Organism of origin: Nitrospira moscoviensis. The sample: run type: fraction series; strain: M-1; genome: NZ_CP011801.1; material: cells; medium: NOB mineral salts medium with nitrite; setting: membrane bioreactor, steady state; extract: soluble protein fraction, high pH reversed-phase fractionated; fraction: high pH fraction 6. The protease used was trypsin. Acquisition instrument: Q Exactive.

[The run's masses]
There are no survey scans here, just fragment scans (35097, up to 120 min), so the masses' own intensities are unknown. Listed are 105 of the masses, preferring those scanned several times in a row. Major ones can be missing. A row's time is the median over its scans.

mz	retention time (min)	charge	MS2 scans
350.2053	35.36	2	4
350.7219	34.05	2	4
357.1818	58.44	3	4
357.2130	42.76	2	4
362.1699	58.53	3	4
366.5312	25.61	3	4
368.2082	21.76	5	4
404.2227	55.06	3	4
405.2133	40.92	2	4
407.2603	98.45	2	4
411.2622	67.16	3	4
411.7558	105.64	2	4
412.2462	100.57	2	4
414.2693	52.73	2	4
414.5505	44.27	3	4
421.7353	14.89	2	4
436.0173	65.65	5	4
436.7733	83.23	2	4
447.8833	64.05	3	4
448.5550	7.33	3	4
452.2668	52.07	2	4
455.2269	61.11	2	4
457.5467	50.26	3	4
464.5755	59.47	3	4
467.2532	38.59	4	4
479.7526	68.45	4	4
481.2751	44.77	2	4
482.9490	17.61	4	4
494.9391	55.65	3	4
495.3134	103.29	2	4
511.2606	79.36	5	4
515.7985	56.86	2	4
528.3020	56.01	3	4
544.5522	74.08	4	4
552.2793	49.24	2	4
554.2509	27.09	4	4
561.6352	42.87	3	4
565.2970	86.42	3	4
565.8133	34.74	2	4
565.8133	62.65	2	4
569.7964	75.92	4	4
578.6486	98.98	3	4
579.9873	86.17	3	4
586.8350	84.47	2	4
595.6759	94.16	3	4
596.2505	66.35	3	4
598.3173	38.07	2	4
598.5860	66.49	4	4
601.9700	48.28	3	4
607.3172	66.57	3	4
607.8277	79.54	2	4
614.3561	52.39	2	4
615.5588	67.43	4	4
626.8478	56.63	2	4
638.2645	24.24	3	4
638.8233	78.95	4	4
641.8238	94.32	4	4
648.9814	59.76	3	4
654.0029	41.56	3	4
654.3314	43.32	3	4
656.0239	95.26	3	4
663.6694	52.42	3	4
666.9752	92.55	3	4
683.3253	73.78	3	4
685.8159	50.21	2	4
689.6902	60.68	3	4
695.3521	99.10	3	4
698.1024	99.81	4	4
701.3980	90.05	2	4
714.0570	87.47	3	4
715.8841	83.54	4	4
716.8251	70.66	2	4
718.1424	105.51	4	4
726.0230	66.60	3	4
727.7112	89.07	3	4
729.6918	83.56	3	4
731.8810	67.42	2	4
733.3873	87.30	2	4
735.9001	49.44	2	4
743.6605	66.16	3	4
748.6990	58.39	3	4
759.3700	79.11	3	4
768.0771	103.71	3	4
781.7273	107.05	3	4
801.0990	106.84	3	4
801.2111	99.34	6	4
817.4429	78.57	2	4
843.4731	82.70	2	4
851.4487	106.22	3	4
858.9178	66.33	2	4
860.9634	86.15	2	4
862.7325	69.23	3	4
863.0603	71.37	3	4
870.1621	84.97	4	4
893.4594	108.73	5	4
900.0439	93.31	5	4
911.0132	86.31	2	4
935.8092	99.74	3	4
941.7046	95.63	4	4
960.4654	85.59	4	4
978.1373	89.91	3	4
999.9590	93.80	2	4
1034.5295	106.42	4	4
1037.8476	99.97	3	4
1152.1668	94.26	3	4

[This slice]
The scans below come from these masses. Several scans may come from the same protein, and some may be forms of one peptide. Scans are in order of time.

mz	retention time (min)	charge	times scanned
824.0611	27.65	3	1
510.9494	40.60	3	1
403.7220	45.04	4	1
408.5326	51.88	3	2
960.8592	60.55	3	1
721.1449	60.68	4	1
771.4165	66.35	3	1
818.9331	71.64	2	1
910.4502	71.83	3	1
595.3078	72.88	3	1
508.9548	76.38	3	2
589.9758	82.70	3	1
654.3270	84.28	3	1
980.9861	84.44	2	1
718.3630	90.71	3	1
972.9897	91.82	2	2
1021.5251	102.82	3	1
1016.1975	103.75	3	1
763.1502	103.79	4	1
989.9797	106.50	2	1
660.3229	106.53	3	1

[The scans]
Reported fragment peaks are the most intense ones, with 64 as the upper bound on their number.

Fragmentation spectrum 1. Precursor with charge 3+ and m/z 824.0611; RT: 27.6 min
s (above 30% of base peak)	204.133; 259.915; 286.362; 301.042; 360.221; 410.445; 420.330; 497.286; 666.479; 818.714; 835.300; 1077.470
Best match: ISGC(cam)HNSC(cam)AQHHISTIGLHGVGK - possible, 60%
From: Putative Sulfite reductase, contains SirA-like domain (NITMOv2_0334, A0A0K2G838), if the peptide is right
Ion assignments: {"y5+": 497.286, "y4+": 360.221, "y2+": 204.133}

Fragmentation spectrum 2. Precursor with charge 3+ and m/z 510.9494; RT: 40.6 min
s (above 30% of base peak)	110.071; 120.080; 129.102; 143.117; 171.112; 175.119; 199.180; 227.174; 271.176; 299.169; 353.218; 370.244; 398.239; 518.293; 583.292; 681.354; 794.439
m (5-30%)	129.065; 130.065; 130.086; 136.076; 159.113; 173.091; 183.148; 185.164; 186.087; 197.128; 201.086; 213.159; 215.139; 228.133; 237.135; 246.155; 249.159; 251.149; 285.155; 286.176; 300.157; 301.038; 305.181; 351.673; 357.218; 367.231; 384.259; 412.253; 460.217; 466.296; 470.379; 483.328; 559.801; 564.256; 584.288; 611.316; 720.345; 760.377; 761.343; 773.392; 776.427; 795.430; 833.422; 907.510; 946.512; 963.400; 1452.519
Best match: VAEITALLHPHSSR - confident, 99%
From: NAD(P)H:quinone oxidoreductase WrbA (wrbA, A0A0K2GHB0)
Ion assignments: {"y5+": 583.292, "immonium H": 110.071, "b2+": 171.112, "a2+": 143.117, "y1+": 175.119, "y6+": 720.345, "y7+": 833.422, "y10++": 559.801, "y8+": 946.512, "b3+": 300.157, "ITA internal": 286.176, "y6-H2O++": 351.673}

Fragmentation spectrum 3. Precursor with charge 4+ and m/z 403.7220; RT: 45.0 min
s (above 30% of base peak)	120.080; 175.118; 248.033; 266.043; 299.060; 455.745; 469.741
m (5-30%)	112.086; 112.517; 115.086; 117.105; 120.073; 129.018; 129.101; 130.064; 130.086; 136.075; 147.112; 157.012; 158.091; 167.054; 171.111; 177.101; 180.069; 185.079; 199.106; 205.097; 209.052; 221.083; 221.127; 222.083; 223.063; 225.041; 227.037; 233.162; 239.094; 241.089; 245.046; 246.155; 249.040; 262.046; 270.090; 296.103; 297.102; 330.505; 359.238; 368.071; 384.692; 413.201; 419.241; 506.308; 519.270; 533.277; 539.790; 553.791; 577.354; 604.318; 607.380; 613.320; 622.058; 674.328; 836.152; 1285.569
Best match: DRRPNEGLPAFIAR - confident, 99%
From: Putative Sulfite reductase, contains SirA-like domain (NITMOv2_0334, A0A0K2G838)
Ion assignments: {"immonium F": 120.080, "y1+": 175.118, "b8++": 469.741, "b7++": 413.201, "y2+": 246.155, "y3+": 359.238, "y4+": 506.308, "b10++": 553.791, "y1-NH3+": 158.091, "immonium R-NH3": 112.086, "b6++": 384.692, "y5+": 577.354}

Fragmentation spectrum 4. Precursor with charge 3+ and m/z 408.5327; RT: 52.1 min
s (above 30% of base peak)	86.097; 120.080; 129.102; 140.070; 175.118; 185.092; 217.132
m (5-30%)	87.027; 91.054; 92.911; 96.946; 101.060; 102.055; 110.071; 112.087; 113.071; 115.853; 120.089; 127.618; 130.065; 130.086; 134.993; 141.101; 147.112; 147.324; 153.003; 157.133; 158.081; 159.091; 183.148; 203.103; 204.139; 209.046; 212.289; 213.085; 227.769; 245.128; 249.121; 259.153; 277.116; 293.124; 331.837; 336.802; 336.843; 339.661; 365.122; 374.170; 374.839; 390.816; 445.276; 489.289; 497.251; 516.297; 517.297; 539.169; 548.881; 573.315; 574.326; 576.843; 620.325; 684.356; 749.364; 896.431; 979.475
Best match: ETPFEMWKR - confident, 99%
From: Putative Sulfite reductase, contains SirA-like domain (NITMOv2_0334, A0A0K2G838)
Ion assignments: {"immonium F": 120.080, "y1+": 175.118, "y4+": 620.325, "y6+": 896.431, "immonium W": 159.091, "y3+": 489.289, "b2-H2O+": 213.085, "y5+": 749.364, "a1+": 102.055, "y7++": 497.251, "immonium R-NH3": 112.087, "a2+": 203.103}

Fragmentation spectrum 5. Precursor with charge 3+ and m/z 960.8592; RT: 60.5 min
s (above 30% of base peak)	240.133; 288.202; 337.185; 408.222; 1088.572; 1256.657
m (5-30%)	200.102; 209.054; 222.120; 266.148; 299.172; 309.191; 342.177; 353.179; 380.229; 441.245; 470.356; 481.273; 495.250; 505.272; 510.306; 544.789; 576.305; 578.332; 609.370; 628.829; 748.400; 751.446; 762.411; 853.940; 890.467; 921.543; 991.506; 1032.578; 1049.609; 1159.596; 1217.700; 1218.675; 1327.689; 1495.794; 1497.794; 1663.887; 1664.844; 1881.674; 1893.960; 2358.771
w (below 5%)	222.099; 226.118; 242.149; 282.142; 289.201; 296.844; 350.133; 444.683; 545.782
Best match: QAVAAKPAAIQPAPAPAAPAPTGAPVYDLR - confident, 99%
From: Putative Sulfite reductase, contains SirA-like domain (NITMOv2_0334, A0A0K2G838)
Ion assignments: {"y12+": 1256.657, "y2+": 288.202, "PAA internal": 240.133, "y10+": 1088.572, "y7-H2O++": 408.222, "PAPA internal": 337.185, "y15+": 1495.794, "y10++": 544.789, "y6+": 762.411, "b13+": 1217.700, "y17+": 1663.887, "PAP internal": 266.148, "b11+": 1049.609, "y13+": 1327.689, "y15++": 748.400, "PAAIQ internal": 481.273, "b3+": 299.172, "b11-NH3+": 1032.578, "b10+": 921.543, "b4-NH3+": 353.179, "b2+": 200.102, "y8+": 890.467, "y9+": 991.506, "b5+": 441.245, "y11+": 1159.596, "y12++": 628.829, "PAPAPA internal": 505.272, "b3-NH3+": 282.142, "IQ internal": 242.149, "QP internal": 226.118}

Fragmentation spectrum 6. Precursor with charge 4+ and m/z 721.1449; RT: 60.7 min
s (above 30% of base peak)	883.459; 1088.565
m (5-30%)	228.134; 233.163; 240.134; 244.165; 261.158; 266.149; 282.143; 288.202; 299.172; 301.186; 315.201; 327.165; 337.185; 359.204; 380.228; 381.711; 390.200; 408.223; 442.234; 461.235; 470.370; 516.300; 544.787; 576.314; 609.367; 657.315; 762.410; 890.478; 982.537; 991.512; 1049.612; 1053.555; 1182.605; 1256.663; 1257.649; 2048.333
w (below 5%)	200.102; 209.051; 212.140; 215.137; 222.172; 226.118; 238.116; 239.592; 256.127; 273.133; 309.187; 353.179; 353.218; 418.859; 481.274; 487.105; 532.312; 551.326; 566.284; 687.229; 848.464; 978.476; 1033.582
Best match: QAVAAKPAAIQPAPAPAAPAPTGAPVYDLR via the M+1 peak - probable, 90%
From: Putative Sulfite reductase, contains SirA-like domain (NITMOv2_0334, A0A0K2G838)
Ion assignments: {"y10+": 1088.565, "y2+": 288.202, "PAPA internal": 337.185, "y6+": 762.410, "PAA internal": 240.134, "y8+": 890.478, "y7-H2O++": 408.223, "y12+": 1256.663, "APTG internal": 327.165, "b11-H2O++": 516.300, "b3+": 299.172, "b3-NH3+": 282.143, "y9+": 991.512, "y10++": 544.787, "PAP internal": 266.149, "b11+": 1049.612, "y6++": 381.711, "PAAI internal": 353.218, "y4+": 566.284, "PAAIQ internal": 481.274, "b4-NH3+": 353.179, "b6-H2O+": 551.326, "PTG internal": 256.127, "b2+": 200.102, "GAP internal": 226.118, "PTG-H2O internal": 238.116}

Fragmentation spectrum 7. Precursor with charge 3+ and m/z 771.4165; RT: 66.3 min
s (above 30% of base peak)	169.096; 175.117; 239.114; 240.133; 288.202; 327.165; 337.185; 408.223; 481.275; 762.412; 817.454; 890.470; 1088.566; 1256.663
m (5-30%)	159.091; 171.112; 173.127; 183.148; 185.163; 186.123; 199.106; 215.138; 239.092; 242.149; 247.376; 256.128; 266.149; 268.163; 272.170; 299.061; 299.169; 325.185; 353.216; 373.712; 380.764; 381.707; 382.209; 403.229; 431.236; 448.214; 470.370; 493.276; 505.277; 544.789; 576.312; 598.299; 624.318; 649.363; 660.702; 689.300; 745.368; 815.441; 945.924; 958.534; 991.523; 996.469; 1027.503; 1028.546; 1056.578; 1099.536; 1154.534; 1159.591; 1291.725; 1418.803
Compared with scan 5, the neutral mass is about 568.33 Da lighter. The peaks in common include that scan's y2+, y6+, y8+, y9+, y10+, y10++ and y12+. Moved by the same mass: scan 5's b10+ to 353.216 (b4+ here), b11+ to 481.275 (b5+ here), b13+ to 649.363 (b7+ here).
Best match: PAAIQPAPAPAAPAPTGAPVYDLR - confident, 99%
From: Putative Sulfite reductase, contains SirA-like domain (NITMOv2_0334, A0A0K2G838)
Ion assignments: {"y2+": 288.202, "y6+": 762.412, "b2+": 169.096, "y10+": 1088.566, "b9+": 817.454, "b3+": 240.133, "y8+": 890.470, "y12+": 1256.663, "b5+": 481.275, "y7-H2O++": 408.223, "PAPA internal": 337.185, "y1+": 175.117, "APTG internal": 327.165, "y9+": 991.523, "b7+": 649.363, "PT internal": 199.106, "PT-CO internal": 171.112, "b12+": 1056.578, "PAPAPA internal": 505.277, "PTG internal": 256.128, "PAP internal": 266.149, "GAPV internal": 325.185, "b4+": 353.216, "y21-NH3++": 1028.546, "y10++": 544.789, "y3+": 403.229, "IQ internal": 242.149, "APV internal": 268.163, "y7-H2O+": 815.441, "y6++": 381.707}

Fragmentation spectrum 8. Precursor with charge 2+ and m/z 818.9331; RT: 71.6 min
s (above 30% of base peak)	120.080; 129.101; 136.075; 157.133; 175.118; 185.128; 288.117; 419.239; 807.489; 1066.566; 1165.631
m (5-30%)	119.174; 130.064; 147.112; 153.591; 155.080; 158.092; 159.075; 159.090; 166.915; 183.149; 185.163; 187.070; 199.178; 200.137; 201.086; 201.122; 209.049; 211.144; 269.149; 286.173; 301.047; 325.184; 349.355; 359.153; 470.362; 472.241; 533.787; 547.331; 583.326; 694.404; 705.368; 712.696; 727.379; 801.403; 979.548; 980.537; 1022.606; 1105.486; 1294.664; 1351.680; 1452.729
Best match: ALTGEVSGDLFKPFR - confident, 99%
From: Putative Sulfite reductase, contains SirA-like domain (NITMOv2_0334, A0A0K2G838)
Ion assignments: {"y9+": 1066.566, "TGE internal": 288.117, "y3+": 419.239, "a2+": 157.133, "y10+": 1165.631, "b2+": 185.128, "y1+": 175.118, "y6+": 807.489, "immonium F": 120.080, "y4+": 547.331, "TG internal": 159.075, "y13+": 1452.729, "y12+": 1351.680, "y8+": 979.548, "y5+": 694.404, "b5+": 472.241, "y11+": 1294.664, "VSGD internal": 359.153, "b3+": 286.173, "y9++": 533.787, "y10++": 583.326, "GE internal": 187.070, "b4-H2O+": 325.184, "y1-NH3+": 158.092}

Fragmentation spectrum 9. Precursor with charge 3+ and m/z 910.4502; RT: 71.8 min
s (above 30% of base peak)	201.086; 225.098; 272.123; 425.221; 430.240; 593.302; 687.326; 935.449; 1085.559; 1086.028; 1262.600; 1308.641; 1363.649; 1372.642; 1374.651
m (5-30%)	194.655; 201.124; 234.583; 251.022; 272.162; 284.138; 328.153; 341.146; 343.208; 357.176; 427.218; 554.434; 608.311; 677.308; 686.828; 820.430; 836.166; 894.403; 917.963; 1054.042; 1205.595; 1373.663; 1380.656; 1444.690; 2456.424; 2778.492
Best match: SHSVTVDATQNLITGGNVDLNYSPAR - probable, 90%
From: Putative Outer membrane efflux protein (NITMOv2_3577, A0A0K2GGL0)
Ion assignments: {"y13+": 1363.649, "y8+": 935.449, "y4+": 430.240, "y12+": 1262.600, "b2+": 225.098, "y5+": 593.302, "y7+": 820.430, "y11+": 1205.595, "y3+": 343.208, "a3+": 284.138}

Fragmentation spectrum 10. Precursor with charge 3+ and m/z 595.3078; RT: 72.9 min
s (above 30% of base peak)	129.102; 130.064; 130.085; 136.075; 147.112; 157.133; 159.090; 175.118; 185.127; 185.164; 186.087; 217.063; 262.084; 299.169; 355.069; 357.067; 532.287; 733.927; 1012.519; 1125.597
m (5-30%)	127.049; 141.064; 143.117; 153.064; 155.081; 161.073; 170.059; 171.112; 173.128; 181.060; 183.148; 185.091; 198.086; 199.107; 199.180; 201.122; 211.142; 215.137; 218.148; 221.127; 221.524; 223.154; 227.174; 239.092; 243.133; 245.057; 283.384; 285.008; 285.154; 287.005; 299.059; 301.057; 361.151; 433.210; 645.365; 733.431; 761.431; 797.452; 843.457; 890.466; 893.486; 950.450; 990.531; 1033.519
Best match: M(ox)NVGQILETHLGWAAK - confident, 99%
From: DNA-directed RNA polymerase subunit beta (rpoB, A0A0K2GAJ6)
Ion assignments: {"y1-H2O+": 129.102, "b2+": 262.084, "y1-NH3+": 130.085, "y1+": 147.112, "immonium W": 159.090, "y10+": 1125.597, "GQI internal": 299.169, "y9+": 1012.519, "y5+": 532.287, "b3+": 361.151, "y2-NH3+": 201.122, "VGQ internal": 285.154, "b2-CH4SO+": 198.086, "b2-NH3+": 245.057, "y6+": 645.365, "y2+": 218.148}

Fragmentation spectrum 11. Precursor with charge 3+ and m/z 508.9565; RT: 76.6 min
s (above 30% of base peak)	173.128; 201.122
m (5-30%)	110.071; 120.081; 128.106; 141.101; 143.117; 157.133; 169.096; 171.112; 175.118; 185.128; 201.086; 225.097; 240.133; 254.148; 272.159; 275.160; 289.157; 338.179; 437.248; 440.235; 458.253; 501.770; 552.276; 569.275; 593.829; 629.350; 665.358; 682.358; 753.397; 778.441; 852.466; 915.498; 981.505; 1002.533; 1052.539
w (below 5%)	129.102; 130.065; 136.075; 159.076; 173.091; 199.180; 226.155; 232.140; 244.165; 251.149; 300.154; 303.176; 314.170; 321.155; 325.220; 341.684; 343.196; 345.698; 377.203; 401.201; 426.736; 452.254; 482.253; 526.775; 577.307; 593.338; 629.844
Best match: AVPAAISHLIDVYR - probable, 90%
From: Putative Sulfite reductase, contains SirA-like domain (NITMOv2_0334, A0A0K2G838)
Ion assignments: {"a2+": 143.117, "y5+": 665.358, "immonium H": 110.071, "PAA internal": 240.133, "y3+": 437.248, "y8+": 1002.533, "y4+": 552.276, "y6+": 778.441, "y1+": 175.118, "b2+": 171.112, "y11++": 629.350, "y7+": 915.498, "y7++": 458.253, "y8++": 501.770, "y2+": 338.179, "y10++": 593.829, "PAAISH internal": 577.307, "y12+++": 452.254, "AAIS internal": 343.196, "immonium Y": 136.075, "y2-NH3+": 321.155}
Probably co-isolated: SIASLAEVALEHAGR (3+), giving b2+ 201.122, y2+ 232.140, b3+ 272.159, y3+ 303.176, y4+ 440.235, y5+ 569.275, y6+ 682.358, y7+ 753.397, y8+ 852.466, y9+ 981.505, y10+ 1052.539

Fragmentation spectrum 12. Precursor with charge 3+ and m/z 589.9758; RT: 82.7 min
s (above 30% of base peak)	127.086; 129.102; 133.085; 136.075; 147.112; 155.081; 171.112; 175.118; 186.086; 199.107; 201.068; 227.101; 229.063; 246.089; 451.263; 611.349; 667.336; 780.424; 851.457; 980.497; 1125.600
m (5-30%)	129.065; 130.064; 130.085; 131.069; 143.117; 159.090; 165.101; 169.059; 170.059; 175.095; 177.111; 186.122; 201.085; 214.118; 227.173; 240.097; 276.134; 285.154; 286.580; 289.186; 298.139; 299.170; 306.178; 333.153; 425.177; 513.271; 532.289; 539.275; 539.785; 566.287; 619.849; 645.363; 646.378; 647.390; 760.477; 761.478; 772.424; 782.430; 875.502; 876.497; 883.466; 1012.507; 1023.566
Compared with scan 10, the neutral mass is about 16.00 Da lighter. Recurring here: that scan's y1+, y5+, y6+, y9+ and y10+. Moved by the same mass: scan 10's b2+ to 246.089.
Best match: MNVGQILETHLGWAAK - confident, 99%
From: DNA-directed RNA polymerase subunit beta (rpoB, A0A0K2GAJ6)
Ion assignments: {"b2+": 246.089, "y1-H2O+": 129.102, "y1+": 147.112, "b2-NH3+": 229.063, "y10+": 1125.600, "y5+": 532.289, "VGQ internal": 285.154, "y1-NH3+": 130.085, "GQI internal": 299.170, "y6+": 645.363, "y7+": 782.430, "y9+": 1012.507, "immonium W": 159.090, "y3+": 289.186, "y11++": 619.849, "y8+": 883.466}

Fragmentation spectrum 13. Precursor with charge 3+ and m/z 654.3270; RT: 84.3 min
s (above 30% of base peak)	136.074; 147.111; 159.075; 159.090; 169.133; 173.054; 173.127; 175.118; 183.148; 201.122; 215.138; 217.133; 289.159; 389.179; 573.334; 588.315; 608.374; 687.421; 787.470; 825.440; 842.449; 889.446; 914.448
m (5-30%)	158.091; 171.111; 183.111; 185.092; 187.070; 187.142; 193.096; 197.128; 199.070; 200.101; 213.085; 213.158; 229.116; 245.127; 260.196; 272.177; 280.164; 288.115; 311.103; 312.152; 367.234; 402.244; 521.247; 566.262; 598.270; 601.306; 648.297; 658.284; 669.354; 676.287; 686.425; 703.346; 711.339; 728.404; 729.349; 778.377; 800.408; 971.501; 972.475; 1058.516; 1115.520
Best match: TGEPFGSPVTVGYM(ox)YVLK - probable, 90%
From: DNA-directed RNA polymerase subunit beta (rpoB, A0A0K2GAJ6)
Ion assignments: {"immonium Y": 136.074, "y7+": 889.446, "b2+": 159.075, "y1+": 147.111, "y7-CH4SO+": 825.440, "b7+": 676.287, "y2+": 260.196, "b3+": 288.115, "b7-H2O+": 658.284, "y8-NH3+": 971.501, "y5+": 669.354}

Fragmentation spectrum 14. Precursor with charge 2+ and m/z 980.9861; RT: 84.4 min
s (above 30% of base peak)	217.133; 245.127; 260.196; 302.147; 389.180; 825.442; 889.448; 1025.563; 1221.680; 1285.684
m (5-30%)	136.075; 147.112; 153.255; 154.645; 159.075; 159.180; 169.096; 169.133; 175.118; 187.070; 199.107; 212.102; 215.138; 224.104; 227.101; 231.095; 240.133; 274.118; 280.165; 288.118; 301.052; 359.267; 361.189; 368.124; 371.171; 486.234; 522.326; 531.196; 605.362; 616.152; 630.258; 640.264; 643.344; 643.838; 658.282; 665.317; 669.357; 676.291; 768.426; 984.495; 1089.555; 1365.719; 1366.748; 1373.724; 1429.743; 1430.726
Same neutral mass as scan 13, in a different charge state and at about the same time. Shared peaks include that scan's b2+, b3+, b7+, y1+, y2+, y5+ and y7+.
Best match: TGEPFGSPVTVGYM(ox)YVLK - confident, 99%
From: DNA-directed RNA polymerase subunit beta (rpoB, A0A0K2GAJ6)
Ion assignments: {"y11-CH4SO+": 1221.680, "y11+": 1285.684, "PFGS internal": 389.180, "PFG internal": 302.147, "y9-CH4SO+": 1025.563, "y7+": 889.448, "y2+": 260.196, "y7-CH4SO+": 825.442, "b3+": 288.118, "immonium Y": 136.075, "y9+": 1089.555, "y1+": 147.112, "b7+": 676.291, "b2+": 159.075, "GYM(ox) internal": 368.124, "y11++": 643.344, "y4+": 522.326, "y13+": 1429.743, "y6-CH4SO+": 768.426, "PFGSP internal": 486.234, "b7-H2O+": 658.282, "y5-CH4SO+": 605.362, "y3+": 359.267, "y5+": 669.357}

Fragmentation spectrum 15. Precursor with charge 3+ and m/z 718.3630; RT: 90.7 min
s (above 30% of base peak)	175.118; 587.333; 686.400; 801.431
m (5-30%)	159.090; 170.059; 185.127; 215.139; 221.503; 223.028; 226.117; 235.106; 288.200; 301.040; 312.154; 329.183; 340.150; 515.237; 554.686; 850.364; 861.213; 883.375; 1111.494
Best match: (pyro)-QDIQMHFVELKDVPAIMR - probable, 90%
From: Putative Sulfite reductase, contains SirA-like domain (NITMOv2_0334, A0A0K2G838)
Ion assignments: {"y5+": 587.333, "y7+": 801.431, "y1+": 175.118, "y6+": 686.400, "b9+": 1111.494, "b3+": 340.150, "b7+": 883.375, "a3+": 312.154, "AI internal": 185.127}

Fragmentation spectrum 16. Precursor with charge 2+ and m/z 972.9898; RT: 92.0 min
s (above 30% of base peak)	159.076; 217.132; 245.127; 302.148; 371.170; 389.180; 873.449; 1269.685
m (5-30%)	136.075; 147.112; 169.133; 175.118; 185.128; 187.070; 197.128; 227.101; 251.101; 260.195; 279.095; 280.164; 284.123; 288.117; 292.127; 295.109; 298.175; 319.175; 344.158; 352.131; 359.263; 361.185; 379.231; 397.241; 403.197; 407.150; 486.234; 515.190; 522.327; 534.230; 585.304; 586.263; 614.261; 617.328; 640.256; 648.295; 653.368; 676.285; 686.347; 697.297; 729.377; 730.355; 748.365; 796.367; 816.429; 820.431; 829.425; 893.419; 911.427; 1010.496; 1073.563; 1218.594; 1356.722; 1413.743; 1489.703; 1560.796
Compared with scan 14, the neutral mass is about 15.99 Da lighter. Recurring here: scan 14's b2+, b3+, b7+, y1+, y2+, y3+ and y4+. Shifted by that mass: that scan's y5+ to 653.368, y7+ to 873.449, y9+ to 1073.563, y11+ to 1269.685, y13+ to 1413.743.
Best match: TGEPFGSPVTVGYMYVLK - confident, 99%
From: DNA-directed RNA polymerase subunit beta (rpoB, A0A0K2GAJ6)
Ion assignments: {"y11+": 1269.685, "PFGS internal": 389.180, "PFG internal": 302.148, "y7+": 873.449, "b2+": 159.076, "y9+": 1073.563, "y2+": 260.195, "immonium Y": 136.075, "y4+": 522.327, "b3+": 288.117, "y13+": 1413.743, "y5+": 653.368, "y1+": 147.112, "PVT internal": 298.175, "y3+": 359.263, "PVT-H2O internal": 280.164, "b7+": 676.285, "y12+": 1356.722, "GEP internal": 284.123, "GYMY internal": 515.190, "GYM internal": 352.131, "PVTVGY internal": 617.328, "FGS internal": 292.127, "PFGSPV internal": 585.304, "a7+": 648.295, "y6+": 816.429, "PVTV internal": 397.241, "y14+": 1560.796, "y15++": 829.425, "PFGSP internal": 486.234, "y15-H2O++": 820.431}

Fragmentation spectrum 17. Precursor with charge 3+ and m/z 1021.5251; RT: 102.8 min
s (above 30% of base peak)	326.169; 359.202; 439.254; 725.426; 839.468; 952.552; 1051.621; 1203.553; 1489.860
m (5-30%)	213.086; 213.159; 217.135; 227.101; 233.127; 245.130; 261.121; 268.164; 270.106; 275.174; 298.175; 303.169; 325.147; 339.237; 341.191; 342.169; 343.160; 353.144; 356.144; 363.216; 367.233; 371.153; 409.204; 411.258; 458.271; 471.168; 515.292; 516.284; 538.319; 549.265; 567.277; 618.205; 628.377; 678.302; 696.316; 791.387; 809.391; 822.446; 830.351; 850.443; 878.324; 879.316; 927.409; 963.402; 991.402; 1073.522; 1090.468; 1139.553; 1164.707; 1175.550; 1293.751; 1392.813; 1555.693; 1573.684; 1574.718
Best match: VLPEEDM(ox)PYLPDGTPVEIVLNPLGVPSR - confident, 99%
From: DNA-directed RNA polymerase subunit beta (rpoB, A0A0K2GAJ6)
Ion assignments: {"y7+": 725.426, "y3+": 359.202, "y8+": 839.468, "LPD internal": 326.169, "y9+": 952.552, "y10+": 1051.621, "y14+": 1489.860, "b10+": 1203.553, "b4+": 439.254, "y11+": 1164.707, "PEEDM(ox) internal": 618.205, "y12+": 1293.751, "y5+": 515.292, "PDGT internal": 371.153, "PD internal": 213.086, "b7+": 830.351, "PEED internal": 471.168, "b9+": 1090.468, "b2+": 213.159, "y3-NH3+": 342.169, "PVEIV internal": 538.319, "PEE internal": 356.144, "PE internal": 227.101, "a4+": 411.258, "PDG internal": 270.106, "b14+": 1573.684, "b8+": 927.409, "PY internal": 261.121, "y4+": 458.271, "PDGTPV internal": 567.277, "b14-H2O+": 1555.693, "PLG internal": 268.164, "b10-CH4SO+": 1139.553, "y13+": 1392.813, "TPV internal": 298.175, "y8-NH3+": 822.446, "PY-CO internal": 233.127, "y6+": 628.377, "PLGV internal": 367.233, "y3-H2O+": 341.191, "y7++": 363.216}

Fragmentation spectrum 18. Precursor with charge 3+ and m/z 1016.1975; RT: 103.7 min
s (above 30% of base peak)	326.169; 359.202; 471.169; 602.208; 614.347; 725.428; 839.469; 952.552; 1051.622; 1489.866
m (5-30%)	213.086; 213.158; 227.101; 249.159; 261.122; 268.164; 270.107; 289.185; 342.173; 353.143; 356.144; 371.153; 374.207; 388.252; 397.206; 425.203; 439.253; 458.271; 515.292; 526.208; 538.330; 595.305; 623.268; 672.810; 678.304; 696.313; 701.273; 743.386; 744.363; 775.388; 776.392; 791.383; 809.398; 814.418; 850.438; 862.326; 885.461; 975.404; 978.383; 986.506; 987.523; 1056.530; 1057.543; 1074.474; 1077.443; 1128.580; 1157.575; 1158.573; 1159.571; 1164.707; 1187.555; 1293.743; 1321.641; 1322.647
Compared with scan 17, the neutral mass is about 15.98 Da lighter. Shared peaks include that scan's y5+, y7+, y8+, y9+, y10+, y11+, y12+ and y14+. Moved by the same mass: that scan's b9+ to 1074.474, b10+ to 1187.555.
Best match: VLPEEDMPYLPDGTPVEIVLNPLGVPSR - confident, 99%
From: DNA-directed RNA polymerase subunit beta (rpoB, A0A0K2GAJ6)
Ion assignments: {"y7+": 725.428, "y3+": 359.202, "y8+": 839.469, "y9+": 952.552, "LPD internal": 326.169, "y10+": 1051.622, "PEED internal": 471.169, "y14+": 1489.866, "PEEDM internal": 602.208, "PEE internal": 356.144, "y5+": 515.292, "PE internal": 227.101, "y11+": 1164.707, "PDGT internal": 371.153, "y12+": 1293.743, "b4+": 439.253, "b10+": 1187.555, "a10+": 1159.571, "PY internal": 261.122, "PD internal": 213.086, "PLG internal": 268.164, "PDG internal": 270.107, "b9+": 1074.474, "PYL internal": 374.207, "y3-NH3+": 342.173, "b2+": 213.158, "y4+": 458.271}

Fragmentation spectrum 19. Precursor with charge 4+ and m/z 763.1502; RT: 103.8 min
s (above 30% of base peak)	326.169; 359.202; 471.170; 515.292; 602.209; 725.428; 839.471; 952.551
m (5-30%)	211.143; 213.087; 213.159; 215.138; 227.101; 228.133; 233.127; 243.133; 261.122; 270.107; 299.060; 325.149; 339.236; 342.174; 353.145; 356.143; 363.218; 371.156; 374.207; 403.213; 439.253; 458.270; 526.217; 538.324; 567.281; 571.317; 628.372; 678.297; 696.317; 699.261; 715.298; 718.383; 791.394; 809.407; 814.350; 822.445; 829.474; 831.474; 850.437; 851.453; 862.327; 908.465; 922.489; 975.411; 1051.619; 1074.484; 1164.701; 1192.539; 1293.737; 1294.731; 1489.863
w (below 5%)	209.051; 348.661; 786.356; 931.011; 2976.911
Best match: VLPEEDMPYLPDGTPVEIVLNPLGVPSR via the M+3 peak - confident, 99%
From: DNA-directed RNA polymerase subunit beta (rpoB, A0A0K2GAJ6)
Ion assignments: {"y7+": 725.428, "y5+": 515.292, "y8+": 839.471, "y3+": 359.202, "PEED internal": 471.170, "LPD internal": 326.169, "PEEDM internal": 602.209, "y9+": 952.551, "y14+": 1489.863, "b4+": 439.253, "y10+": 1051.619, "PDGT internal": 371.156, "y7++": 363.218, "b2+": 213.159, "PEE internal": 356.143, "PDG internal": 270.107, "b7+": 814.350, "y6+": 628.372, "PD internal": 213.087, "PY-CO internal": 233.127, "y3-NH3+": 342.174, "EI-CO internal": 215.138, "b9+": 1074.484, "PE internal": 227.101, "y11+": 1164.701, "PY internal": 261.122, "y12+ isotope": 1294.731, "EI internal": 243.133, "LP internal": 211.143, "PEEDMP internal": 699.261, "PVEIV internal": 538.324, "PYL internal": 374.207, "y8-NH3+": 822.445, "LN internal": 228.133, "y4+": 458.270, "y12+": 1293.737}

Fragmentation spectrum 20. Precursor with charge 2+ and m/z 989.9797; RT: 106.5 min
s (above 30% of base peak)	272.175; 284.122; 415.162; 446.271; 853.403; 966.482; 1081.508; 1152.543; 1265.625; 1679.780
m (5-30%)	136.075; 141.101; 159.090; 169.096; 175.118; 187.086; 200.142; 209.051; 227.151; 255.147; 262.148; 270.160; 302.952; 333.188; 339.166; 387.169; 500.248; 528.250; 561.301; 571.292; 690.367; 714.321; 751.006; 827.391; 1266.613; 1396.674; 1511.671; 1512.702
Best match: WIPADMIADLYEDLASR - confident, 99%
From: Putative Sulfite reductase, contains SirA-like domain (NITMOv2_0334, A0A0K2G838)
Ion assignments: {"PAD internal": 284.122, "a2+": 272.175, "y10+": 1152.543, "y15+": 1679.780, "PADM internal": 415.162, "y4+": 446.271, "y8+": 966.482, "y9+": 1081.508, "y11+": 1265.625, "y7+": 853.403, "PA-CO internal": 141.101, "y1+": 175.118, "immonium W": 159.090, "y12+": 1396.674, "y5+": 561.301, "PA internal": 169.096, "b6+": 714.321, "immonium Y": 136.075, "y2+": 262.148, "y3+": 333.188}

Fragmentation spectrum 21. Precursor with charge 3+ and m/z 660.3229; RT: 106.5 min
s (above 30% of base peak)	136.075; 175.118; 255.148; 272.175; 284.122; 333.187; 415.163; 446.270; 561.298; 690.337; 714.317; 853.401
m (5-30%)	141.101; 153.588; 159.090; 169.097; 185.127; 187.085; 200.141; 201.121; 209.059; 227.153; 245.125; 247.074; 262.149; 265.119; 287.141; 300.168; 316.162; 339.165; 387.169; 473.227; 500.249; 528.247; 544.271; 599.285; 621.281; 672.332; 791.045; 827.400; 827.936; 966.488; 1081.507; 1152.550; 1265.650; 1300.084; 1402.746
Same neutral mass as scan 20, at another charge and at about the same time. Recurring here: that scan's y3+, y4+, y5+, y7+, y8+, y9+, y10+ and y11+.
Best match: WIPADMIADLYEDLASR - confident, 99%
From: Putative Sulfite reductase, contains SirA-like domain (NITMOv2_0334, A0A0K2G838)
Ion assignments: {"a2+": 272.175, "PAD internal": 284.122, "y7+": 853.401, "immonium Y": 136.075, "y6+": 690.337, "y4+": 446.270, "y5+": 561.298, "b6+": 714.317, "PADM internal": 415.163, "y1+": 175.118, "y3+": 333.187, "y10+": 1152.550, "immonium W": 159.090, "y9+": 1081.507, "y14+++": 528.247, "y8+": 966.488, "PA-CO internal": 141.101, "y2+": 262.149, "PADMIA internal": 599.285, "b2+": 300.168, "y6-H2O+": 672.332, "b7+": 827.400, "y5-NH3+": 544.271, "y2-NH3+": 245.125, "y3-NH3+": 316.162, "IA internal": 185.127, "y11+": 1265.650, "PA internal": 169.097, "DM internal": 247.074}

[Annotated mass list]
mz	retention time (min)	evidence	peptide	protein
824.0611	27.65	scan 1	ISGC(cam)HNSC(cam)AQHHISTIGLHGVGK (uncertain)	Putative Sulfite reductase, contains SirA-like domain (A0A0K2G838), if the peptide is right
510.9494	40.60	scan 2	VAEITALLHPHSSR	wrbA
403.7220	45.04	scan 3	DRRPNEGLPAFIAR	Putative Sulfite reductase, contains SirA-like domain (A0A0K2G838)
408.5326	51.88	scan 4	ETPFEMWKR	Putative Sulfite reductase, contains SirA-like domain (A0A0K2G838)
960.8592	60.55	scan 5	QAVAAKPAAIQPAPAPAAPAPTGAPVYDLR	Putative Sulfite reductase, contains SirA-like domain (A0A0K2G838)
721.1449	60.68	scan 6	QAVAAKPAAIQPAPAPAAPAPTGAPVYDLR via the M+1 peak	Putative Sulfite reductase, contains SirA-like domain (A0A0K2G838)
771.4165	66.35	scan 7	PAAIQPAPAPAAPAPTGAPVYDLR	Putative Sulfite reductase, contains SirA-like domain (A0A0K2G838)
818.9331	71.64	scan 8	ALTGEVSGDLFKPFR	Putative Sulfite reductase, contains SirA-like domain (A0A0K2G838)
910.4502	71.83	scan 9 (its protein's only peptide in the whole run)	SHSVTVDATQNLITGGNVDLNYSPAR	Putative Outer membrane efflux protein (A0A0K2GGL0) (rests on one peptide)
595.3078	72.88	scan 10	M(ox)NVGQILETHLGWAAK	rpoB
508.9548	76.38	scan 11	AVPAAISHLIDVYR	Putative Sulfite reductase, contains SirA-like domain (A0A0K2G838)
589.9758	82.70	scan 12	MNVGQILETHLGWAAK	rpoB
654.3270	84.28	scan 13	TGEPFGSPVTVGYM(ox)YVLK	rpoB
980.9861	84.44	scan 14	TGEPFGSPVTVGYM(ox)YVLK	rpoB
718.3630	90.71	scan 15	(pyro)-QDIQMHFVELKDVPAIMR	Putative Sulfite reductase, contains SirA-like domain (A0A0K2G838)
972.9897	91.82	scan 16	TGEPFGSPVTVGYMYVLK	rpoB
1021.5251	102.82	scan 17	VLPEEDM(ox)PYLPDGTPVEIVLNPLGVPSR	rpoB
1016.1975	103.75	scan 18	VLPEEDMPYLPDGTPVEIVLNPLGVPSR	rpoB
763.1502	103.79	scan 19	VLPEEDMPYLPDGTPVEIVLNPLGVPSR via the M+3 peak	rpoB
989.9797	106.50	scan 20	WIPADMIADLYEDLASR	Putative Sulfite reductase, contains SirA-like domain (A0A0K2G838)
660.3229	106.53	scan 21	WIPADMIADLYEDLASR	Putative Sulfite reductase, contains SirA-like domain (A0A0K2G838)

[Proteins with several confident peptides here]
- Scans 3, 4, 5, 6, 7, 8, 11, 15, 20 and 21: 8 peptides of Putative Sulfite reductase, contains SirA-like domain (NITMOv2_0334, A0A0K2G838). These scans cover residues 35-49, 100-117, 331-339, 394-410, 523-536, 538-551 and 733-762 of its 832 residues. Scan 1 may belong here too.
- Scans 10, 12, 13, 14, 16, 17, 18 and 19: 3 peptides of DNA-directed RNA polymerase subunit beta (rpoB, A0A0K2GAJ6). These scans cover residues 1107-1150 and 1191-1208 of its 1318 residues.